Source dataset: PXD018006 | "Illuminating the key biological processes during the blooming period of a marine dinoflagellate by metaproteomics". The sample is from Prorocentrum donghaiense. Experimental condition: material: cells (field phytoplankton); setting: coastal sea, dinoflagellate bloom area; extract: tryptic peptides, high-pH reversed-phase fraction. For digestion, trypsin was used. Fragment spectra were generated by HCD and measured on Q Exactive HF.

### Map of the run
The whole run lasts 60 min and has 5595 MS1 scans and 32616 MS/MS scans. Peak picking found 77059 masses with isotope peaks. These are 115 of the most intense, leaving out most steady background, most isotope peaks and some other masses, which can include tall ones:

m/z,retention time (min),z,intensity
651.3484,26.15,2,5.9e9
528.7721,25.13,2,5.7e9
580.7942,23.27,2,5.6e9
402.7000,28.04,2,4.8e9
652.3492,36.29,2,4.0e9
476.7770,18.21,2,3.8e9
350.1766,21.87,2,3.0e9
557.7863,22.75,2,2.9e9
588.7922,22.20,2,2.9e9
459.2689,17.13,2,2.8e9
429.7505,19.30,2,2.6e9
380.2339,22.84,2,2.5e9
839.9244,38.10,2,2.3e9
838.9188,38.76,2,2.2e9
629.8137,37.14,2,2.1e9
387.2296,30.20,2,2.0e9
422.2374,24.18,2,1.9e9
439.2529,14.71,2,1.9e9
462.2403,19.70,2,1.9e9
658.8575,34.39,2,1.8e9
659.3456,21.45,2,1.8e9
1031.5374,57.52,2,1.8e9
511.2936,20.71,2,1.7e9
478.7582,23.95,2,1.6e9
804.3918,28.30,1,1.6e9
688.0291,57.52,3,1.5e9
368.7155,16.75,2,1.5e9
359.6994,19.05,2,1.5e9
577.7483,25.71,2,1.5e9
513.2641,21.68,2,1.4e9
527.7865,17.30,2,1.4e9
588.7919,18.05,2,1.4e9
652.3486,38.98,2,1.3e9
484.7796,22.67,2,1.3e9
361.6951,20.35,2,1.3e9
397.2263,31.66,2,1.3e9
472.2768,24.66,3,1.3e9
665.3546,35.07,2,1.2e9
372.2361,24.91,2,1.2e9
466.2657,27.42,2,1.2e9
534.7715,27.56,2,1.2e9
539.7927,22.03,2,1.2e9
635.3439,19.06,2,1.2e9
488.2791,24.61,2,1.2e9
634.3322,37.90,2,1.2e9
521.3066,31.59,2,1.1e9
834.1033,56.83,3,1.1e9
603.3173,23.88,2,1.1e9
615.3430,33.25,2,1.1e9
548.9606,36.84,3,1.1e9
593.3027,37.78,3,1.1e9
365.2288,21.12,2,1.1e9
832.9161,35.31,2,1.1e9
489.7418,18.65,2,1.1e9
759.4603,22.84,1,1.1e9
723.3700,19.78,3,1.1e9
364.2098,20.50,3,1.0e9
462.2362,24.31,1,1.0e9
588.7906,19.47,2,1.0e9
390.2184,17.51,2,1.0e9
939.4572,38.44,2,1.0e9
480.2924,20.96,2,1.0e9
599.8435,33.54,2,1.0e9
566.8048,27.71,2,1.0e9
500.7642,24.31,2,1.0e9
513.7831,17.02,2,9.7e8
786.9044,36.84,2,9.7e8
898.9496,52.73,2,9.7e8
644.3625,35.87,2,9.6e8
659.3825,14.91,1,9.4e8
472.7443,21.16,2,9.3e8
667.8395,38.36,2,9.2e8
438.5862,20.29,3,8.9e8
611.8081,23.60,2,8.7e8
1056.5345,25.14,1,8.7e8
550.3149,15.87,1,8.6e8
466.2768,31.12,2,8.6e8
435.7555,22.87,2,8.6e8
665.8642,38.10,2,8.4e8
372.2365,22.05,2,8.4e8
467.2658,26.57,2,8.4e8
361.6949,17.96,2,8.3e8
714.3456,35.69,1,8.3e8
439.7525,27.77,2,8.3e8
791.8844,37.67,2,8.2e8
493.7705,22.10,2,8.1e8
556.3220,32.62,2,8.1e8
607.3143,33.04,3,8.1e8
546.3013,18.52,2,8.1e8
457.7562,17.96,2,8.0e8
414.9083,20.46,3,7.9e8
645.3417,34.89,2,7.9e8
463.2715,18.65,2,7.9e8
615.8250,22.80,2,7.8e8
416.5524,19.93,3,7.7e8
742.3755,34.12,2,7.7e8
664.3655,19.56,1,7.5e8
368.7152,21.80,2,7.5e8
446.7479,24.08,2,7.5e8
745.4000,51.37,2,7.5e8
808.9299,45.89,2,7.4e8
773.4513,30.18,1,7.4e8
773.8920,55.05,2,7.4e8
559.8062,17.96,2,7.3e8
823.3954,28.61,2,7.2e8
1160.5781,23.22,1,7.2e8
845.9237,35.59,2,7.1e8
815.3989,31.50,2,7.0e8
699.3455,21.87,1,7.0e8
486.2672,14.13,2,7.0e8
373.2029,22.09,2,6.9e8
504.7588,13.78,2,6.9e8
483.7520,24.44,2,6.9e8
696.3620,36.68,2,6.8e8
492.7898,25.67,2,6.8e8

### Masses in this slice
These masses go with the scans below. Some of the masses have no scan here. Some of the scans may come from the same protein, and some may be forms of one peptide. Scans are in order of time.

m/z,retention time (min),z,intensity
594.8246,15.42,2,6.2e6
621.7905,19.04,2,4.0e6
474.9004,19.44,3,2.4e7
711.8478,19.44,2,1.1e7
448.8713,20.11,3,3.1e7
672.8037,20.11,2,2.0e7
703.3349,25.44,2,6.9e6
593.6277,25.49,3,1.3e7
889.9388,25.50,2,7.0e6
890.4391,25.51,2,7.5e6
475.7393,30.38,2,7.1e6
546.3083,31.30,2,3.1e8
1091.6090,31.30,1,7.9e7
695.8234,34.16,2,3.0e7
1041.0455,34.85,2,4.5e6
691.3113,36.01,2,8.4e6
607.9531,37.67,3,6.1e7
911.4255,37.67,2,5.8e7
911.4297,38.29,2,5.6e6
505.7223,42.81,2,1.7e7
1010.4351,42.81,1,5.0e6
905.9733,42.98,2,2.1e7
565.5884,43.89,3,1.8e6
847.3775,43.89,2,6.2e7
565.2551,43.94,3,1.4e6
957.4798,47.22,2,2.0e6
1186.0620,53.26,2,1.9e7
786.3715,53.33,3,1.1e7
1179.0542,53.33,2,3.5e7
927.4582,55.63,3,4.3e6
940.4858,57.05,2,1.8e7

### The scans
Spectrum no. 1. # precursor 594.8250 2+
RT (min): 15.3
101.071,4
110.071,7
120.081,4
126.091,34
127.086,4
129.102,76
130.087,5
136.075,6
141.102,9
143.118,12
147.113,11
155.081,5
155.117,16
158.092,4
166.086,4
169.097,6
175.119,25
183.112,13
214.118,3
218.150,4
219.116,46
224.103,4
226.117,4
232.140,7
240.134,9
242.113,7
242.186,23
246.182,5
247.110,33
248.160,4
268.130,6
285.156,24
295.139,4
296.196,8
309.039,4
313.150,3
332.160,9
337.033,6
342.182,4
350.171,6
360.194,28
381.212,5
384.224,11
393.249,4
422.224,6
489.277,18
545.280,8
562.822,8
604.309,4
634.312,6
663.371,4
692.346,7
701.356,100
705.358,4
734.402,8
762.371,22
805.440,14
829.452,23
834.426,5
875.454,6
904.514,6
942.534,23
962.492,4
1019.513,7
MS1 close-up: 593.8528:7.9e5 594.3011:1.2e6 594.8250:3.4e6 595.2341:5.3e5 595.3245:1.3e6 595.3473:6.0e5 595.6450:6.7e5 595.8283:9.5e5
Assigned peaks:
y1: 175.119
y4: 489.277
y5: 604.309
y6: 701.356
y7: 829.452
y8: 942.534
b2: 247.110
b3: 360.194
y1-NH3: 158.092
b2-CH4SO: 183.112
b3-CH4SO: 296.196
b3-H2O: 342.182
a2: 219.116
parent-CH4SO^2: 562.822
Possible peptides:
  M[+15.9949]VLKPDNTVR, 99%
Protein: Calreticulin (PCOR1329_LOCUS6766, A0ABN9PZZ3, Prorocentrum cordatum)

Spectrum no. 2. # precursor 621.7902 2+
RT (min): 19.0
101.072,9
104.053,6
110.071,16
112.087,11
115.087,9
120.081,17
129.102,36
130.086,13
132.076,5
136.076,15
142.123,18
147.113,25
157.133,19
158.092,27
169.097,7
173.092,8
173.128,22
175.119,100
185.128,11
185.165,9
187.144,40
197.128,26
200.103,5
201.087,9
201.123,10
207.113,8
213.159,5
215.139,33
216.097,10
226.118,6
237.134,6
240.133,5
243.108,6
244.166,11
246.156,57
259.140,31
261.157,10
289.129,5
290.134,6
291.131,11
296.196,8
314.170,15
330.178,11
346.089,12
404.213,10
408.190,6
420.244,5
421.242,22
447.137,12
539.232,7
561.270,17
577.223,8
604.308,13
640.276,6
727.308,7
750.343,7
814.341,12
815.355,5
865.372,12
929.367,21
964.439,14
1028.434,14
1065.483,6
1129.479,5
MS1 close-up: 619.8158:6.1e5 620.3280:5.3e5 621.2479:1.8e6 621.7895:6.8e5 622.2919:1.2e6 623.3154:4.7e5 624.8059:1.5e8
Assigned peaks:
y1: 147.113
y2: 261.157
y3: 408.190
y4: 539.232
y5: 640.276
y6: 727.308
y7: 814.341
y8: 929.367
y9: 1028.434
y10: 1129.479
b2: 215.139
y1-H2O: 129.102
y1-NH3: 130.086
y7-CH4SO: 750.343
y8-CH4SO: 865.372
y9-CH4SO: 964.439
y10-CH4SO: 1065.483
b2-H2O: 197.128
b3-H2O: 296.196
a2: 187.144
Imm-M: 104.053
Possible peptides:
  ITVDSSTMM[+15.9949]NK, 90%
  ITVDSSTM[+15.9949]MNK, 5%
The fragments leave the site open.
Protein: 1-deoxy-D-xylulose-5-phosphate reductoisomerase (PCOR1329_LOCUS63291, A0ABN9W1Z1, Prorocentrum cordatum)

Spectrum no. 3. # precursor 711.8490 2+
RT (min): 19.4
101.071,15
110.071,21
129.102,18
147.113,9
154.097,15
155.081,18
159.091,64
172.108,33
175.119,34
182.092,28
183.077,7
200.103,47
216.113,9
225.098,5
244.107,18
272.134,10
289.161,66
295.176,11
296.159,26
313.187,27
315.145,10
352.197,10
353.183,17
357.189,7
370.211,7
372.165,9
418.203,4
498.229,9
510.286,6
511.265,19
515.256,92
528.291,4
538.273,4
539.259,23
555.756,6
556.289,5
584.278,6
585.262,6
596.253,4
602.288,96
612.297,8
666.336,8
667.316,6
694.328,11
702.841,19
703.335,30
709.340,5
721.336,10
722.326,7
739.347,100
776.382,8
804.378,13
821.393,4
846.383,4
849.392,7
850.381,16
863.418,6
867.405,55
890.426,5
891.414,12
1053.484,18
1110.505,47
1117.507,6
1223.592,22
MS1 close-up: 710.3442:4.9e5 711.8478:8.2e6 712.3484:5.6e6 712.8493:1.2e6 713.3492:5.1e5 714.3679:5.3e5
Assigned peaks:
y1: 175.119
y2: 289.161
y3: 418.203
y4: 515.256
y5: 602.288
y6: 739.347
y7: 867.405
y8: 1053.484
y9: 1110.505
y9^2: 555.756
y10: 1223.592
y10^2: 612.297
b2: 200.103
b3: 313.187
b4: 370.211
b5: 556.289
y2-NH3: 272.134
y4-NH3: 498.229
y5-H2O: 584.278
y5-NH3: 585.262
y6-H2O: 721.336
y6-NH3: 722.326
y7-H2O: 849.392
y7-NH3: 850.381
b2-H2O: 182.092
b2-NH3: 183.077
b3-H2O: 295.176
b3-NH3: 296.159
b4-H2O: 352.197
b4-NH3: 353.183
b5-H2O: 538.273
b5-NH3: 539.259
b6-H2O: 666.336
b6-NH3: 667.316
b7-NH3: 804.378
b8-H2O: 890.426
b8-NH3: 891.414
b10-NH3: 1117.507
a1: 101.071
a2: 172.108
a5: 528.291
parent-H2O^2: 702.841
parent-NH3^2: 703.335
int(GW-CO): 216.113
int(HS): 225.098
int(GW): 244.107
int(WQ): 315.145
int(LGW): 357.189
int(GWQ): 372.165
Imm-H: 110.071
Imm-W: 159.091
Possible peptides:
  QALGWQHSPENR, 99%
Protein: FAD-binding PCMH-type domain-containing protein (PCOR1329_LOCUS17211, A0ABN9R364, Prorocentrum cordatum)

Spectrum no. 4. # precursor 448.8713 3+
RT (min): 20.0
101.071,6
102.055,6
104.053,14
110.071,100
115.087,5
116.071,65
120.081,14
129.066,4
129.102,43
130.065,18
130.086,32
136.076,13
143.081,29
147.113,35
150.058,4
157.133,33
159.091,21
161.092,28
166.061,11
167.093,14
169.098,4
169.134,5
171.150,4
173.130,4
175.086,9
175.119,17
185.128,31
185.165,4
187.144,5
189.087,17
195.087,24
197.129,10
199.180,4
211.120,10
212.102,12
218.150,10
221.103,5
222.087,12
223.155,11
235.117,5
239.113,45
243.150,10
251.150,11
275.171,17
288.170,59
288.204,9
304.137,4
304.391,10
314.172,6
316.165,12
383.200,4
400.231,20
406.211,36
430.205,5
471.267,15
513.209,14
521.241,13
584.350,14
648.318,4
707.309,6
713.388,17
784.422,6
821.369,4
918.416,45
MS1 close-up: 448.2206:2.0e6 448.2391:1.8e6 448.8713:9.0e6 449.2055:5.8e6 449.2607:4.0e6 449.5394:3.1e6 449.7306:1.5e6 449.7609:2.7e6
Assigned peaks:
y1: 147.113
y2: 218.150
y3: 275.171
y4: 406.211
y5: 521.241
y7: 821.369
y8: 918.416
b2: 189.087
y1-H2O: 129.102
y1-NH3: 130.086
a2: 161.092
int(PNWD): 513.209
Imm-M: 104.053
Imm-H: 110.071
Imm-W: 159.091
Possible peptides:
  STTHPNWDMGAK, 99%
Protein: 1-deoxy-D-xylulose-5-phosphate reductoisomerase (PCOR1329_LOCUS63291, A0ABN9W1Z1, Prorocentrum cordatum)

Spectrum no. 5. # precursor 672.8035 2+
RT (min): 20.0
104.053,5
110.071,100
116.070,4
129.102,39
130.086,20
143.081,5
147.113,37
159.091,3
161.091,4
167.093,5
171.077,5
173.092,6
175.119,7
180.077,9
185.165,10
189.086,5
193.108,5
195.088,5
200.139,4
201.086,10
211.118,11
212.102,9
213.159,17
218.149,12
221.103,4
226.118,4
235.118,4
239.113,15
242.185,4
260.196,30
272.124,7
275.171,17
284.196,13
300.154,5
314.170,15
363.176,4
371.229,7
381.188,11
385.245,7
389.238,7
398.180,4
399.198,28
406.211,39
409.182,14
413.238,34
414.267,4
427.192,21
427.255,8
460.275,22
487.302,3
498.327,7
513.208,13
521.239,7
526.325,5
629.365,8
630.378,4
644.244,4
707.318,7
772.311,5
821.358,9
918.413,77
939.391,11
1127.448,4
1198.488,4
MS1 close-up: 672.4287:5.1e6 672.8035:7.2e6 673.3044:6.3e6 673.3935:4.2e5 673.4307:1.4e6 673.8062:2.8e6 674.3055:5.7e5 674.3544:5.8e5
Same neutral mass as scan 4, at another charge and at about the same time. Shared peaks include scan 4's b2, y1, y2, y3, y4, y5, y7 and y8.
Assigned peaks:
y1: 147.113
y2: 218.149
y3: 275.171
y4: 406.211
y5: 521.239
y6: 707.318
y7: 821.358
y8: 918.413
b2: 189.086
b4: 427.192
b8: 939.391
b10: 1127.448
b11: 1198.488
y1-H2O: 129.102
y1-NH3: 130.086
y2-H2O: 200.139
b2-H2O: 171.077
b3-H2O: 272.124
b4-H2O: 409.182
a2: 161.091
a4: 399.198
int(TH-CO): 211.118
int(PN): 212.102
int(TH-H2O): 221.103
int(HP): 235.118
int(TH): 239.113
int(PNW): 398.180
int(PNWD): 513.208
int(PNWDM): 644.244
Imm-M: 104.053
Imm-H: 110.071
Imm-W: 159.091
Possible peptides:
  STTHPNWDMGAK, 99%
Protein: 1-deoxy-D-xylulose-5-phosphate reductoisomerase (PCOR1329_LOCUS63291, A0ABN9W1Z1, Prorocentrum cordatum)

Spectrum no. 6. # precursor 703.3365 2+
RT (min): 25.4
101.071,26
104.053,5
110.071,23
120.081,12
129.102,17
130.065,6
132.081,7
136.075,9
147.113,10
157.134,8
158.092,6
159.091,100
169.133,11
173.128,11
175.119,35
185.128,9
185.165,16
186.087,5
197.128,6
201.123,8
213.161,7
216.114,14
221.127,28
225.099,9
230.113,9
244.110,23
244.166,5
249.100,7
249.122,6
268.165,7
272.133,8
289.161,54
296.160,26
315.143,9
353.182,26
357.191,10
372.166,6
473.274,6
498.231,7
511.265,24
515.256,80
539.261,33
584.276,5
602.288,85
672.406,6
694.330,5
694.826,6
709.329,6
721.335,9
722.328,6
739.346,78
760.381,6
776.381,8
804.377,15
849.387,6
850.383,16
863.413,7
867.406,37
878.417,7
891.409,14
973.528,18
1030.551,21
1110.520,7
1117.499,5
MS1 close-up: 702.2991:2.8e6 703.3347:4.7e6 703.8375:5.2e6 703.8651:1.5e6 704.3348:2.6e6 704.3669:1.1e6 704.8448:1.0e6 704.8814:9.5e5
Against scan 3, the neutral mass is about 17.03 Da lighter. Shared peaks include scan 3's y1, y2, y4, y5, y6 and y7. Moved by the same mass: scan 3's b3 to 296.160, b4 to 353.182, b5 to 539.261.
Assigned peaks:
y1: 175.119
y2: 289.161
y4: 515.256
y5: 602.288
y6: 739.346
y7: 867.406
b3: 296.160
b4: 353.182
b5: 539.261
b7: 804.377
b8: 891.409
b10: 1117.499
y1-NH3: 158.092
y2-NH3: 272.133
y4-NH3: 498.231
y5-H2O: 584.276
y6-H2O: 721.335
y7-H2O: 849.387
y7-NH3: 850.383
a3: 268.165
a5: 511.265
a7: 776.381
a8: 863.413
parent-H2O^2: 694.330
parent-NH3^2: 694.826
int(AL-CO): 157.134
int(AL): 185.128
int(GW-CO): 216.114
int(HS): 225.099
int(GW): 244.110
int(WQ): 315.143
int(LGW): 357.191
int(GWQ): 372.166
Imm-Q: 101.071
Imm-H: 110.071
Imm-W: 159.091
Possible peptides:
  [-17.0265]-QALGWQHSPENR, 99%
Protein: FAD-binding PCMH-type domain-containing protein (PCOR1329_LOCUS17211, A0ABN9R364, Prorocentrum cordatum)

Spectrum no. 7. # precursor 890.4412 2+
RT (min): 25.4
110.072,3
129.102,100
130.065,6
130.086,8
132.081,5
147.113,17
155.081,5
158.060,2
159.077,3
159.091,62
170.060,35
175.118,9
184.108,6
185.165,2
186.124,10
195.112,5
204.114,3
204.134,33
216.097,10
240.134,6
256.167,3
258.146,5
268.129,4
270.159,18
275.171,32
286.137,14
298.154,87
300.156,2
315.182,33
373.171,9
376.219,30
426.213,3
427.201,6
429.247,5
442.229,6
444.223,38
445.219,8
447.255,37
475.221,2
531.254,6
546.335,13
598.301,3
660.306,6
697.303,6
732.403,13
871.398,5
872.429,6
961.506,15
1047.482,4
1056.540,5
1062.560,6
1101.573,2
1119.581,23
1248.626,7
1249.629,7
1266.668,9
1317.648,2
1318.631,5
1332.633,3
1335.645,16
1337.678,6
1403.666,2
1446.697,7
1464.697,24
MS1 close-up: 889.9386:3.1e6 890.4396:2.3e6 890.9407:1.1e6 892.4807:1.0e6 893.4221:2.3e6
Assigned peaks:
y1: 147.113
y2: 204.134
y3: 275.171
y4: 376.219
y5: 447.255
y6: 546.335
y7: 732.403
y10: 961.506
y11: 1062.560
y12: 1119.581
y13: 1248.626
y14: 1335.645
y15: 1464.697
b2: 315.182
b3: 444.223
b4: 531.254
b5: 660.306
b10: 1047.482
b12: 1332.633
b13: 1403.666
y1-H2O: 129.102
y1-NH3: 130.086
y2-H2O: 186.124
y3-NH3: 258.146
y5-H2O: 429.247
y12-H2O: 1101.573
y14-H2O: 1317.648
y14-NH3: 1318.631
y15-H2O: 1446.697
b2-NH3: 298.154
b3-H2O: 426.213
b3-NH3: 427.201
b8-H2O: 871.398
int(GT): 159.077
Imm-W: 159.091
y13 isotope: 1249.629
Possible peptides:
  WKESEGTAGTWVATAGK picked at isotope +1, 99%
Protein: a variant or close relative of Calreticulin (PCOR1329_LOCUS6766, A0ABN9PZZ3, Prorocentrum cordatum)

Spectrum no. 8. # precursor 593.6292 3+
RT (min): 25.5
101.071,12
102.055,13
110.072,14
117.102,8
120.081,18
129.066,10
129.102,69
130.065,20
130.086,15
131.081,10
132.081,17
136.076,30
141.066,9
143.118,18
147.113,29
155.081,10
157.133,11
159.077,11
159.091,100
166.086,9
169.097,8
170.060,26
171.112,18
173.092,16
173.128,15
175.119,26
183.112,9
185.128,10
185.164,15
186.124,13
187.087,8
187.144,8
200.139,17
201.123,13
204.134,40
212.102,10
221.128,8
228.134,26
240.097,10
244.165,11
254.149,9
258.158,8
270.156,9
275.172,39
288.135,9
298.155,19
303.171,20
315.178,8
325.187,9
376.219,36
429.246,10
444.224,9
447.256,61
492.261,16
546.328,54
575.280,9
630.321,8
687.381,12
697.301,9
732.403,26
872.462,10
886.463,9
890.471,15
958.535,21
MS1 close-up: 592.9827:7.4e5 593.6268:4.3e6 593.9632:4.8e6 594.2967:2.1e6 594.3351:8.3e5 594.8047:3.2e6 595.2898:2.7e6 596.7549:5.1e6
Assigned peaks:
y1: 147.113
y2: 204.134
y3: 275.172
y4: 376.219
y5: 447.256
y6: 546.328
y7: 732.403
y9: 890.471
b2: 315.178
b3: 444.224
y1-H2O: 129.102
y1-NH3: 130.086
y2-H2O: 186.124
y5-H2O: 429.246
y9-H2O: 872.462
b2-NH3: 298.155
int(AG-CO): 101.071
int(AG): 129.066
int(GT-CO): 131.081
int(GT-H2O): 141.066
int(VA-CO): 143.118
int(TA-H2O): 155.081
int(GT): 159.077
int(VA): 171.112
int(TA): 173.092
int(TW): 288.135
Imm-E: 102.055
Imm-W: 159.091
Possible peptides:
  WKESEGTAGTWVATAGK, 99%
Protein: a variant or close relative of Calreticulin (PCOR1329_LOCUS6766, A0ABN9PZZ3, Prorocentrum cordatum)

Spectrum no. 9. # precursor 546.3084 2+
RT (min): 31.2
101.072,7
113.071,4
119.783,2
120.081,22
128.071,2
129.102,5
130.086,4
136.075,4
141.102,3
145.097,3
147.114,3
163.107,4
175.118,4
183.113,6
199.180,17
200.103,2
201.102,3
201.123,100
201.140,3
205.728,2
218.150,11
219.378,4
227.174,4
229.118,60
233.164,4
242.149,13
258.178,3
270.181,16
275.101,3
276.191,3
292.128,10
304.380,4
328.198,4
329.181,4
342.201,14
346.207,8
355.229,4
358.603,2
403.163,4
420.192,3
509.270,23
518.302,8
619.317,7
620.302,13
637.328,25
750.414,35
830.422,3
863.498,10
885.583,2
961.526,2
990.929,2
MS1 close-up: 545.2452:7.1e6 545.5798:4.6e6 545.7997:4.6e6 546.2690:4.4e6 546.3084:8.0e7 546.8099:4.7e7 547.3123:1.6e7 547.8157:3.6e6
Assigned peaks:
y1: 147.114
y2: 218.150
y3: 346.207
y4: 509.270
y5: 637.328
y6: 750.414
y7: 863.498
b2: 229.118
b3: 342.201
y1-H2O: 129.102
y1-NH3: 130.086
y3-H2O: 328.198
y3-NH3: 329.181
y5-NH3: 620.302
a2: 201.123
int(LI-CO): 199.180
int(QA): 200.103
int(LI): 227.174
int(IQ): 242.149
int(QY): 292.128
Imm-Q: 101.072
Imm-Y: 136.075
Possible peptides:
  DLIIQYQAK, 99%
Protein: a variant or close relative of Calreticulin (PCOR1329_LOCUS6766, A0ABN9PZZ3, Prorocentrum cordatum)

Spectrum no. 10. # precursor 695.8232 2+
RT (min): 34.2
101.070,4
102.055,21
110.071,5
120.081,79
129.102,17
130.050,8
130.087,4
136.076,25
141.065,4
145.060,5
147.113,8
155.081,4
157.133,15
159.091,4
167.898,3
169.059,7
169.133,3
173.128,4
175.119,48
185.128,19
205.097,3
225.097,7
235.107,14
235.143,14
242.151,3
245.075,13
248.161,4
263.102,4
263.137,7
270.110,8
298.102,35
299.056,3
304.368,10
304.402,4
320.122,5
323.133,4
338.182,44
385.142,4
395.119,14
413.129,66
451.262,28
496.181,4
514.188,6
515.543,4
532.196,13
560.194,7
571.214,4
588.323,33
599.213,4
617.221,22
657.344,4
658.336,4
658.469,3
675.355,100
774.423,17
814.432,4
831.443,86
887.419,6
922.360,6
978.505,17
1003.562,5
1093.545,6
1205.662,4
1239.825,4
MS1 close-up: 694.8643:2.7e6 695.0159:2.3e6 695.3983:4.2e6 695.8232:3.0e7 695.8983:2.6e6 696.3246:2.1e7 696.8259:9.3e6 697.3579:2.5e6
Assigned peaks:
y1: 175.119
y2: 338.182
y6: 774.423
y7: 831.443
y8: 978.505
y9: 1093.545
b2: 169.059
b3: 298.102
b4: 413.129
b5: 560.194
b6: 617.221
y7-NH3: 814.432
b4-H2O: 395.119
b6-H2O: 599.213
a2: 141.065
a3: 270.110
int(FG): 205.097
int(SH): 225.097
int(DF-CO): 235.107
int(VY-CO): 235.143
int(ED): 245.075
int(DF): 263.102
int(VY): 263.137
int(DFG): 320.122
Imm-Q: 101.070
Imm-E: 102.055
Imm-H: 110.071
Imm-F: 120.081
Imm-Y: 136.076
Possible peptides:
  [-17.0265]-QGEDFGISHVYR, 99%
Protein: a variant or close relative of Calreticulin (PCOR1329_LOCUS6766, A0ABN9PZZ3, Prorocentrum cordatum)

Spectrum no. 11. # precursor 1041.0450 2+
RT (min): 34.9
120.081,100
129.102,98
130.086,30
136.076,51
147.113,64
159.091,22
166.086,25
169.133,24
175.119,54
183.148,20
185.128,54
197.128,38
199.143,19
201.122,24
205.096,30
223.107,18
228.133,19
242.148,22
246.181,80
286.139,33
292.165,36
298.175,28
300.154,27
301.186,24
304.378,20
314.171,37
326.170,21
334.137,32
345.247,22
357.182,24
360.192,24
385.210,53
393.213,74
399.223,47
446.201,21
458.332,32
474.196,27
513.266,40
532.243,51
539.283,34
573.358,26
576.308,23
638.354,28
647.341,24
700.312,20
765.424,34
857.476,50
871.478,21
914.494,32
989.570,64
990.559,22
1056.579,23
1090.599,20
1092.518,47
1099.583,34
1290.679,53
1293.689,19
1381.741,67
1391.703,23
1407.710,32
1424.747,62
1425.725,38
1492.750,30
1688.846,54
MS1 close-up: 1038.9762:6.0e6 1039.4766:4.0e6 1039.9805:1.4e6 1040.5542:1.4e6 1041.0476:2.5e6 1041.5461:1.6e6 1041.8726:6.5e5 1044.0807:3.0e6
Assigned peaks:
y1: 147.113
y2: 246.181
y3: 345.247
y4: 458.332
y5: 573.358
y9: 989.570
y13: 1391.703
y14: 1492.750
b2: 292.165
b3: 393.213
b10: 1092.518
y1-H2O: 129.102
y1-NH3: 130.086
int(TPV): 298.175
int(TPVT): 399.223
int(PGYVD): 532.243
Imm-Y: 136.076
Possible peptides:
  KYTPVTGDETPGYVDLVVK, 99%
Protein: Cytochrome-b5 reductase (PCOR1329_LOCUS68034, A0ABN9WN12, Prorocentrum cordatum)

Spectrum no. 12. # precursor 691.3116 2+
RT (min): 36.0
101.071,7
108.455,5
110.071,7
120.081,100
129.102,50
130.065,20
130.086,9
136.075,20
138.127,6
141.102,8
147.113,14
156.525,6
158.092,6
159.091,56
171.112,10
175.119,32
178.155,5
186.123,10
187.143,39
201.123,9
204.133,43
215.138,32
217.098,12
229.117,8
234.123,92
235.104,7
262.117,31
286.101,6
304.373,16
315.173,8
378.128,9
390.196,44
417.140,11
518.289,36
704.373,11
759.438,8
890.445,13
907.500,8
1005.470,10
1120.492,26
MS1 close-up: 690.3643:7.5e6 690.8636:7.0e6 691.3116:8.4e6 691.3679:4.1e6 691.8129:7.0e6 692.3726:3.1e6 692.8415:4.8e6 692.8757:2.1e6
Assigned peaks:
y1: 147.113
y2: 204.133
y4: 390.196
y5: 518.289
y6: 704.373
y7: 890.445
y8: 1005.470
y9: 1120.492
b2: 262.117
y1-H2O: 129.102
y1-NH3: 130.086
y2-H2O: 186.123
a2: 234.123
int(FDD): 378.128
int(DDW): 417.140
Imm-F: 120.081
Imm-W: 159.091
Possible peptides:
  NFDDWWKGEGK, 99%
Protein: 1-deoxy-D-xylulose-5-phosphate reductoisomerase (PCOR1329_LOCUS63291, A0ABN9W1Z1, Prorocentrum cordatum)

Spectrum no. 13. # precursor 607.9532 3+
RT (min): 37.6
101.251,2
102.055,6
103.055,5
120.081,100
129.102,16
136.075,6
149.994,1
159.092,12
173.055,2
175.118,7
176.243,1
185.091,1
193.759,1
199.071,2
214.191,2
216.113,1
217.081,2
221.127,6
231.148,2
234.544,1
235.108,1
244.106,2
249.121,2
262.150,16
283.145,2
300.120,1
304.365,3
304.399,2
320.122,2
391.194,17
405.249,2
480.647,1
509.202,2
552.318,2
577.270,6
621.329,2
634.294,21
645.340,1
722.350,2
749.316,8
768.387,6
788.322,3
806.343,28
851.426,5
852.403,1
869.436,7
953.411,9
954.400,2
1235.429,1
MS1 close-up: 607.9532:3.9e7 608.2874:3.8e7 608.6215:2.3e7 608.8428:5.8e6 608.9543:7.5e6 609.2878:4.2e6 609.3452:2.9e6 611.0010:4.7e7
Assigned peaks:
y1: 175.118
y2: 262.150
y3: 391.194
y4: 577.270
y5: 634.294
y6: 749.316
y7: 806.343
y8: 953.411
b3: 405.249
b4: 552.318
b6: 768.387
b7: 869.436
y7-H2O: 788.322
b5-H2O: 621.329
b7-H2O: 851.426
b7-NH3: 852.403
a2: 214.191
int(GD): 173.055
int(SE-H2O): 199.071
int(GW-CO): 216.113
int(SE): 217.081
int(TF-CO): 221.127
int(FS): 235.108
int(GW): 244.106
int(TF): 249.121
int(FGD): 320.122
Imm-E: 102.055
Imm-F: 120.081
Imm-Y: 136.075
Imm-W: 159.092
Possible peptides:
  KIYFSETFGDGWESR, 99%
Protein: Calreticulin (PCOR1329_LOCUS6766, A0ABN9PZZ3, Prorocentrum cordatum)

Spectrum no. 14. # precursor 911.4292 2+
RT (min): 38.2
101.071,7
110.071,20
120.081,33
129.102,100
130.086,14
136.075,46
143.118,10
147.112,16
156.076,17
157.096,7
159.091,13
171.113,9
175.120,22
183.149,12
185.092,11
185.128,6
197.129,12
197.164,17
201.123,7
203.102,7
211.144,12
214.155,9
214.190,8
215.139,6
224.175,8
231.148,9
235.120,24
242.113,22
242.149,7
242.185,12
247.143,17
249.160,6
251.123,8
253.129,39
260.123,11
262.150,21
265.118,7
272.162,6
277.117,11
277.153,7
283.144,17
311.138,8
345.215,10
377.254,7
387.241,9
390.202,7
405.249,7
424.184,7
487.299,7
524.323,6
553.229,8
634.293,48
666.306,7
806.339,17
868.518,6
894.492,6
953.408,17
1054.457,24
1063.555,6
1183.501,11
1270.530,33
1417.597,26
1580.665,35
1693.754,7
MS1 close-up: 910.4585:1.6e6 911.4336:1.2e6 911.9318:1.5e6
Same neutral mass as scan 13, at another charge. The peaks in common include that scan's b3, y1, y2, y5, y7 and y8.
Assigned peaks:
y1: 175.120
y2: 262.150
y5: 634.293
y7: 806.339
y8: 953.408
y9: 1054.457
y10: 1183.501
y11: 1270.530
y12: 1417.597
y13: 1580.665
y14: 1693.754
b2: 242.185
b3: 405.249
b2-H2O: 224.175
b3-H2O: 387.241
a2: 214.190
a3: 377.254
int(IY-CO): 249.160
int(IY): 277.153
int(YF-CO): 283.144
int(YF): 311.138
Imm-F: 120.081
Imm-Y: 136.075
Imm-W: 159.091
Possible peptides:
  KIYFSETFGDGWESR, 99%
Protein: Calreticulin (PCOR1329_LOCUS6766, A0ABN9PZZ3, Prorocentrum cordatum)

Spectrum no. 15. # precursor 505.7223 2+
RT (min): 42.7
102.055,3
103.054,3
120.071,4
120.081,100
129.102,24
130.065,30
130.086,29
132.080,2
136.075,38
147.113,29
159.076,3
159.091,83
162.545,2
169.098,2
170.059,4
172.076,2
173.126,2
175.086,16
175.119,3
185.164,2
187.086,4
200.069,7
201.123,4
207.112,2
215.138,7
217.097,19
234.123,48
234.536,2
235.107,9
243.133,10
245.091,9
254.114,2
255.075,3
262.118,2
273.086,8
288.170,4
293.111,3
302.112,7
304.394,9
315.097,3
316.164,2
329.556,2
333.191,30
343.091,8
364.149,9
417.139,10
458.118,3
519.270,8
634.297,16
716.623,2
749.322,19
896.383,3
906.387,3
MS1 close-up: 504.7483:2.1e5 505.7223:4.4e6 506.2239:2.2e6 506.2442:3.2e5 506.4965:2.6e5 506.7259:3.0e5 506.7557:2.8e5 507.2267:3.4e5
Against scan 12, the neutral mass is about 371.18 Da lighter. Recurring here: that scan's b2 and y1. Shifted by that mass: that scan's y6 to 333.191 (y2 here), y7 to 519.270 (y3 here), y8 to 634.297 (y4 here), y9 to 749.322 (y5 here).
Assigned peaks:
y1: 147.113
y2: 333.191
y3: 519.270
y4: 634.297
y5: 749.322
y6: 896.383
b2: 262.118
y1-H2O: 129.102
y1-NH3: 130.086
y2-NH3: 316.164
b2-NH3: 245.091
a2: 234.123
int(DW): 302.112
int(DDW): 417.139
Imm-F: 120.081
Imm-W: 159.091
Possible peptides:
  NFDDWWK, 99%
Protein: 1-deoxy-D-xylulose-5-phosphate reductoisomerase (PCOR1329_LOCUS63291, A0ABN9W1Z1, Prorocentrum cordatum)

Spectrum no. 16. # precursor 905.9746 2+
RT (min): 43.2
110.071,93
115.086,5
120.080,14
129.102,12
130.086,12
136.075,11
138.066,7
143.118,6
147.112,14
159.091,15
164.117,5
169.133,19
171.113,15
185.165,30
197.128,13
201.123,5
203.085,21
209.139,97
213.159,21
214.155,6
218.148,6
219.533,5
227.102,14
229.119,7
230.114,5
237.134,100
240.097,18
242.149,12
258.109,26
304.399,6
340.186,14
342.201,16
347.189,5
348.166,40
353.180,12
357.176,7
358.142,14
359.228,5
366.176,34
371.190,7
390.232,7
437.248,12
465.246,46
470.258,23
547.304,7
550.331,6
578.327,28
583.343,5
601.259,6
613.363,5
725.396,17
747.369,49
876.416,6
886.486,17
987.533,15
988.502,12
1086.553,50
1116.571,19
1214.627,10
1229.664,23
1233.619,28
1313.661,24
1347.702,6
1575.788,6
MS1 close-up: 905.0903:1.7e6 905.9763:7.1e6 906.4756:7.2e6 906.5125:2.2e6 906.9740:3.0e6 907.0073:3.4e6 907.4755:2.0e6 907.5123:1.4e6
Assigned peaks:
y1: 147.112
y2: 218.148
y4: 390.232
y7: 747.369
y8: 876.416
y10: 1086.553
y11: 1233.619
b2: 237.134
b3: 366.176
b4: 465.246
b5: 578.327
b6: 725.396
y1-H2O: 129.102
y1-NH3: 130.086
y2-NH3: 201.123
b3-H2O: 348.166
b14-H2O: 1575.788
a2: 209.139
a4: 437.248
a5: 550.331
int(VI-CO): 185.165
int(VI): 213.159
int(EP): 227.102
int(VE): 229.119
int(PLE): 340.186
int(EVI): 342.201
int(EPM): 358.142
int(PMETAA): 601.259
Imm-H: 110.071
Imm-F: 120.080
Possible peptides:
  HVEVIFPLEPMETAAK, 99%
Protein: FAD-binding PCMH-type domain-containing protein (PCOR1329_LOCUS17211, A0ABN9R364, Prorocentrum cordatum)

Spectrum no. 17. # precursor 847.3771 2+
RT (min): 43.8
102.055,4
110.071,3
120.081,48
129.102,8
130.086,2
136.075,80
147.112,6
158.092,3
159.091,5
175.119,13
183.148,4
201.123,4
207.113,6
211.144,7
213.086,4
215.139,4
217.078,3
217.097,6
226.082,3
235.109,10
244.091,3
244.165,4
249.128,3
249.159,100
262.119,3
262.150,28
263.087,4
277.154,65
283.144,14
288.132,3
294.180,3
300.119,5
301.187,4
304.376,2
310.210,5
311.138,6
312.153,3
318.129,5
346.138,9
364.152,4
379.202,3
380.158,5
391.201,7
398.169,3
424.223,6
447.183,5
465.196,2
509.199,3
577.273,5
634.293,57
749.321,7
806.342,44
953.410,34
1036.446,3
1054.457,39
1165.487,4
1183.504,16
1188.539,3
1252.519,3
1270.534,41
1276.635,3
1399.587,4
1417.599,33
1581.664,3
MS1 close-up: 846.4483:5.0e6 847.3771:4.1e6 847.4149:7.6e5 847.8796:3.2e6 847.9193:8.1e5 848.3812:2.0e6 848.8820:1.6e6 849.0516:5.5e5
Relative to scan 13, the neutral mass is about 128.10 Da lighter. Recurring here: that scan's y1, y2, y4, y5, y6, y7 and y8. Shifted by that mass: that scan's b3 to 277.154 (b2 here), b4 to 424.223 (b3 here).
Assigned peaks:
y1: 175.119
y2: 262.150
y4: 577.273
y5: 634.293
y6: 749.321
y7: 806.342
y8: 953.410
y9: 1054.457
y10: 1183.504
y11: 1270.534
y12: 1417.599
b2: 277.154
b3: 424.223
y1-NH3: 158.092
y9-H2O: 1036.446
y10-H2O: 1165.487
y11-H2O: 1252.519
y12-H2O: 1399.587
a2: 249.159
int(FS-CO): 207.113
int(FS-H2O): 217.097
int(FS): 235.109
int(YF-CO): 283.144
int(SET-H2O): 300.119
int(YF): 311.138
int(SET): 318.129
int(FSE-H2O): 346.138
int(FSE): 364.152
int(YFS-H2O): 380.158
int(YFS): 398.169
int(FSET): 465.196
Imm-E: 102.055
Imm-F: 120.081
Imm-Y: 136.075
Imm-W: 159.091
Possible peptides:
  IYFSETFGDGWESR, 99%
Protein: Calreticulin (PCOR1329_LOCUS6766, A0ABN9PZZ3, Prorocentrum cordatum)

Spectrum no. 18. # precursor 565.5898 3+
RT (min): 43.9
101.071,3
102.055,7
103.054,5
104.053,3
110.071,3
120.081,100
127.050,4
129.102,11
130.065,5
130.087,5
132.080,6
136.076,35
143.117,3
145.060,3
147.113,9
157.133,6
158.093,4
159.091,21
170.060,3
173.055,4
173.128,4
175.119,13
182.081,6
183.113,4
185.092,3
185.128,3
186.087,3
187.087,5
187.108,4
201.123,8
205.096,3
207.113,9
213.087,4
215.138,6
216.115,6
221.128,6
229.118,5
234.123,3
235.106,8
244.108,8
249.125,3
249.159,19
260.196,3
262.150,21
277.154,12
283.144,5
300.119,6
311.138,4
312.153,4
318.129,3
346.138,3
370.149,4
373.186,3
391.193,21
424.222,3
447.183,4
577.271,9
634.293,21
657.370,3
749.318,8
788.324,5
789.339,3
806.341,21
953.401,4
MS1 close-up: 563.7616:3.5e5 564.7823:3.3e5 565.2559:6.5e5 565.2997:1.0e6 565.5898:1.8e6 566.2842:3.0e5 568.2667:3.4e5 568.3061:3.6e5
Assigned peaks:
y1: 175.119
y2: 262.150
y3: 391.193
y4: 577.271
y5: 634.293
y6: 749.318
y7: 806.341
y8: 953.401
b2: 277.154
b3: 424.222
y1-NH3: 158.093
y3-H2O: 373.186
y7-H2O: 788.324
a2: 249.159
int(GD-CO): 145.060
int(GD): 173.055
int(FG): 205.096
int(FS-CO): 207.113
int(GW-CO): 216.115
int(TF-CO): 221.128
int(FS): 235.106
int(GW): 244.108
int(TF): 249.125
int(YF-CO): 283.144
int(SET-H2O): 300.119
int(YF): 311.138
int(SET): 318.129
Imm-E: 102.055
Imm-F: 120.081
Imm-Y: 136.076
Imm-W: 159.091
Possible peptides:
  IYFSETFGDGWESR picked at isotope +1, 99%
Protein: Calreticulin (PCOR1329_LOCUS6766, A0ABN9PZZ3, Prorocentrum cordatum)

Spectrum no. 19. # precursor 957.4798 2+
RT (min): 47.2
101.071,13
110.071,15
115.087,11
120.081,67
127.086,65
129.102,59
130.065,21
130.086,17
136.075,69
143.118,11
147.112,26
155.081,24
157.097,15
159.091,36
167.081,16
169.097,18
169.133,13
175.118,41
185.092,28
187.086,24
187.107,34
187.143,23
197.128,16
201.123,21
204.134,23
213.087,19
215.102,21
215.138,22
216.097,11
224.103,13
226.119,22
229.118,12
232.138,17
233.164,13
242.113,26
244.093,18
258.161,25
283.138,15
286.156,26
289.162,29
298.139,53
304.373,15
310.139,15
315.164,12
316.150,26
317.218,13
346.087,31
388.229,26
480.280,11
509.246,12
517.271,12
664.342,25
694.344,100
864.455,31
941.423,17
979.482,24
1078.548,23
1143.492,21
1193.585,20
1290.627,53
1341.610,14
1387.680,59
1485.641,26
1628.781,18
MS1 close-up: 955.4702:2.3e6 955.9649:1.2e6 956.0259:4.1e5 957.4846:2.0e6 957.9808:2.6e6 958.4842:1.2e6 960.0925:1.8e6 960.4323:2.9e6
Assigned peaks:
y1: 175.118
y2: 232.138
y3: 289.162
y4: 388.229
y5: 517.271
y6: 664.342
y8: 864.455
y9: 979.482
y10: 1078.548
y11: 1193.585
y12: 1290.627
y13: 1387.680
y13^2: 694.344
y16: 1628.781
b2: 286.156
b5-H2O: 509.246
a2: 258.161
int(GPS-H2O): 224.103
int(GPS): 242.113
int(VDT-H2O): 298.139
int(PPD): 310.139
int(VDT): 316.150
Imm-F: 120.081
Imm-W: 159.091
Possible peptides:
  VWGPSPPDVDTVFEVGGR, 90%
Protein: Apple domain-containing protein (PCOR1329_LOCUS83017, A0ABN9YAN4, Prorocentrum cordatum)

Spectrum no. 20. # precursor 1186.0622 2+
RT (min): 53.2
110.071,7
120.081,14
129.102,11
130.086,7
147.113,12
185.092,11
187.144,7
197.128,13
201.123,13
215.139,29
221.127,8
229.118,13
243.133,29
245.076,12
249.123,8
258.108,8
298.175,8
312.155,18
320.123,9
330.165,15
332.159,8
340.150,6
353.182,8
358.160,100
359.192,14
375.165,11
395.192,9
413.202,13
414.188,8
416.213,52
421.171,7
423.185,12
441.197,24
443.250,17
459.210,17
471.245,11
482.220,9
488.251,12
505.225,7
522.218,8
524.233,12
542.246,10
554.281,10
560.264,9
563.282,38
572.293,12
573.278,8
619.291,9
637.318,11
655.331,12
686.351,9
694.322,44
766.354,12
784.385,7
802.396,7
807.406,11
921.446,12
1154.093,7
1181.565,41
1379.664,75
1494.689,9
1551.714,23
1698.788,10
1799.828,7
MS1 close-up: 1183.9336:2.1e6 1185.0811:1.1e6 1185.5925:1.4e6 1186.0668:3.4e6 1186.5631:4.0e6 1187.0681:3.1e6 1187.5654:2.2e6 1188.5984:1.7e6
Assigned peaks: nothing assigned
Possible peptides: unknown

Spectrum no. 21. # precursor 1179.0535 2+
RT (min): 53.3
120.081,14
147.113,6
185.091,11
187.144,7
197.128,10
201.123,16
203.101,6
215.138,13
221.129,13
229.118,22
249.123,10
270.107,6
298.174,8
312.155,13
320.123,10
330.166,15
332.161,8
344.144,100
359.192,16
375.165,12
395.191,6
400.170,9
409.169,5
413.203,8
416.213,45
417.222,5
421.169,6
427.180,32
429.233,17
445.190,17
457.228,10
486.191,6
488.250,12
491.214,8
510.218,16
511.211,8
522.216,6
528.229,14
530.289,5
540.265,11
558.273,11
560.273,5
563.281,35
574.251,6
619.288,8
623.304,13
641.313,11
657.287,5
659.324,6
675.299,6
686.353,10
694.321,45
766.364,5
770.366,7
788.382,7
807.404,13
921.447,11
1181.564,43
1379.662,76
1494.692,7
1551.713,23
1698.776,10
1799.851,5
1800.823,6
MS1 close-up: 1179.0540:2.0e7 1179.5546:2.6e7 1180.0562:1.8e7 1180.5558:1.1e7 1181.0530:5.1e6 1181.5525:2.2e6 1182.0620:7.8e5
Assigned peaks: nothing assigned
Possible peptides: no peptide assigned

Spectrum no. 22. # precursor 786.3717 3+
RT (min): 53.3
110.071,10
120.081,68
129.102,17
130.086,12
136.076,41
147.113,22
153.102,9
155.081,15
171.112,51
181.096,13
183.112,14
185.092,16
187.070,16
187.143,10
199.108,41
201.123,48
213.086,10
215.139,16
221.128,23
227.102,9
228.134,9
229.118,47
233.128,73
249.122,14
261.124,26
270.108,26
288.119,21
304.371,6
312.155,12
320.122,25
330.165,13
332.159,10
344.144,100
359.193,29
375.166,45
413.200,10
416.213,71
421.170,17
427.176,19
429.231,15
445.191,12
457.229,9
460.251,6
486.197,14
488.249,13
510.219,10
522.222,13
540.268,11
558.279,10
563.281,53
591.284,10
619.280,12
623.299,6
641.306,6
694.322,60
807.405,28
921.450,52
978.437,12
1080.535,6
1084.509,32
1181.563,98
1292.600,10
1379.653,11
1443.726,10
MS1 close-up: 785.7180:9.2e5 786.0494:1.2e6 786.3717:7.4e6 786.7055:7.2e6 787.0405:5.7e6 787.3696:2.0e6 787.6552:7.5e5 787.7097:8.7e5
Assigned peaks: nothing assigned
Possible peptides: unidentified

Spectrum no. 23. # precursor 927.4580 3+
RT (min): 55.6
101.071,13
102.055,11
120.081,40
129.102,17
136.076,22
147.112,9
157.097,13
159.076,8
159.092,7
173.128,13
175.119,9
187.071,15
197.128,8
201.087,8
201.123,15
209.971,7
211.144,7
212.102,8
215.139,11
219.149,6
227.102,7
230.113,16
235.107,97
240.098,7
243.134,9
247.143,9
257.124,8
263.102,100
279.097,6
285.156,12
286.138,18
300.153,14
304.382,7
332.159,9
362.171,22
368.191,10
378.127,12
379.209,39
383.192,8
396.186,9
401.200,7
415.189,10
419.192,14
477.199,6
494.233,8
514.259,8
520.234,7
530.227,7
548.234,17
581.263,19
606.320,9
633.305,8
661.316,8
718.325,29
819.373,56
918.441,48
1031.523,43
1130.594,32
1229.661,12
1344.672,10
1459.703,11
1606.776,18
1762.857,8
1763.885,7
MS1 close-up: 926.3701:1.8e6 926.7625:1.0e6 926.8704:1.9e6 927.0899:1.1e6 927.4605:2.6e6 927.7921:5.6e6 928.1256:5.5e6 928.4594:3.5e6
Assigned peaks:
y1: 175.119
y3: 379.209
y4: 494.233
y5: 581.263
y6: 718.325
y7: 819.373
y8: 918.441
y9: 1031.523
y10: 1130.594
y11: 1229.661
y13: 1459.703
y14: 1606.776
y16: 1762.857
b2: 263.102
b3: 362.171
b4: 419.192
b5: 548.234
b6: 661.316
b5-H2O: 530.227
a2: 235.107
int(VG-CO): 129.102
int(VG): 157.097
int(GE-CO): 159.076
int(VT-CO): 173.128
int(GE): 187.071
int(LT-H2O): 197.128
int(VT): 201.123
int(TQ-H2O): 212.102
int(LT): 215.139
int(FV-CO): 219.149
int(TQ): 230.113
int(EL): 243.134
int(FV): 247.143
int(QQ): 257.124
int(QGV): 285.156
int(VGE): 286.138
int(GEL): 300.153
int(FDD): 378.127
int(GELT): 401.200
int(TQQG): 415.189
int(VFDD): 477.199
Imm-Q: 101.071
Imm-E: 102.055
Imm-F: 120.081
Possible peptides:
  DFVGELTQQGVFDDVVIVTHSDFGR, 99%
Protein: Apple domain-containing protein (PCOR1329_LOCUS83017, A0ABN9YAN4, Prorocentrum cordatum)

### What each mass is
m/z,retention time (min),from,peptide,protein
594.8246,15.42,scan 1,M[+15.9949]VLKPDNTVR,Calreticulin (A0ABN9PZZ3)
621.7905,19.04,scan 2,ITVDSSTMM[+15.9949]NK (site uncertain),1-deoxy-D-xylulose-5-phosphate reductoisomerase (A0ABN9W1Z1)
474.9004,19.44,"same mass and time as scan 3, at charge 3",QALGWQHSPENR,FAD-binding PCMH-type domain-containing protein (A0ABN9R364)
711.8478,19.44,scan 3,QALGWQHSPENR,FAD-binding PCMH-type domain-containing protein (A0ABN9R364)
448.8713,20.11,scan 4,STTHPNWDMGAK,1-deoxy-D-xylulose-5-phosphate reductoisomerase (A0ABN9W1Z1)
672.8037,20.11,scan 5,STTHPNWDMGAK,1-deoxy-D-xylulose-5-phosphate reductoisomerase (A0ABN9W1Z1)
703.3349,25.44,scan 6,[-17.0265]-QALGWQHSPENR,FAD-binding PCMH-type domain-containing protein (A0ABN9R364)
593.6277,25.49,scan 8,WKESEGTAGTWVATAGK,a variant or close relative of Calreticulin (A0ABN9PZZ3)
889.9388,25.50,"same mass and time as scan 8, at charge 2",WKESEGTAGTWVATAGK,a variant or close relative of Calreticulin (A0ABN9PZZ3)
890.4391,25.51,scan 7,WKESEGTAGTWVATAGK picked at isotope +1,a variant or close relative of Calreticulin (A0ABN9PZZ3)
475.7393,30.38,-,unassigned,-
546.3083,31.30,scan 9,DLIIQYQAK,a variant or close relative of Calreticulin (A0ABN9PZZ3)
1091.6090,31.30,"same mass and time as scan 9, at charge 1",DLIIQYQAK,a variant or close relative of Calreticulin (A0ABN9PZZ3)
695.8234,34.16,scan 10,[-17.0265]-QGEDFGISHVYR,a variant or close relative of Calreticulin (A0ABN9PZZ3)
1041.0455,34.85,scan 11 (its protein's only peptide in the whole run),KYTPVTGDETPGYVDLVVK,Cytochrome-b5 reductase (A0ABN9WN12) (rests on one peptide)
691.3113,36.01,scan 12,NFDDWWKGEGK,1-deoxy-D-xylulose-5-phosphate reductoisomerase (A0ABN9W1Z1)
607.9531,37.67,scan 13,KIYFSETFGDGWESR,Calreticulin (A0ABN9PZZ3)
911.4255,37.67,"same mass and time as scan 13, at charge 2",KIYFSETFGDGWESR,Calreticulin (A0ABN9PZZ3)
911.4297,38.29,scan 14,KIYFSETFGDGWESR,Calreticulin (A0ABN9PZZ3)
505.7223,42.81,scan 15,NFDDWWK,1-deoxy-D-xylulose-5-phosphate reductoisomerase (A0ABN9W1Z1)
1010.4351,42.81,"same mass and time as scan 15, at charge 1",NFDDWWK,1-deoxy-D-xylulose-5-phosphate reductoisomerase (A0ABN9W1Z1)
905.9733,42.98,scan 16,HVEVIFPLEPMETAAK,FAD-binding PCMH-type domain-containing protein (A0ABN9R364)
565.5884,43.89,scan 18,IYFSETFGDGWESR picked at isotope +1,Calreticulin (A0ABN9PZZ3)
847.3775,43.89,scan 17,IYFSETFGDGWESR,Calreticulin (A0ABN9PZZ3)
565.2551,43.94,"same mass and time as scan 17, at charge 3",IYFSETFGDGWESR,Calreticulin (A0ABN9PZZ3)
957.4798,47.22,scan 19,VWGPSPPDVDTVFEVGGR,Apple domain-containing protein (A0ABN9YAN4)
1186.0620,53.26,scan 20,unassigned,-
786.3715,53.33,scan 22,unassigned,-
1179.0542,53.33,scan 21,unassigned,-
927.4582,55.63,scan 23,DFVGELTQQGVFDDVVIVTHSDFGR,Apple domain-containing protein (A0ABN9YAN4)
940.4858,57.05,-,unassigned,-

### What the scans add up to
- Scans 1, 7, 8, 9, 10, 13, 14, 17 and 18: 6 peptides of Calreticulin (PCOR1329_LOCUS6766, A0ABN9PZZ3, Prorocentrum cordatum) or of its close relatives.
- Scans 2, 4, 5, 12 and 15: 4 peptides of 1-deoxy-D-xylulose-5-phosphate reductoisomerase (PCOR1329_LOCUS63291, A0ABN9W1Z1, Prorocentrum cordatum). These scans cover residues 165-187 and 261-271 of its 288 residues.
- Scans 3, 6 and 16: 2 peptides of FAD-binding PCMH-type domain-containing protein (PCOR1329_LOCUS17211, A0ABN9R364, Prorocentrum cordatum). These scans cover residues 399-410 and 440-455 of its 2716 residues.
- Scans 19 and 23: 2 peptides of Apple domain-containing protein (PCOR1329_LOCUS83017, A0ABN9YAN4, Prorocentrum cordatum). These scans cover residues 1023-1040 and 1679-1703 of its 1800 residues.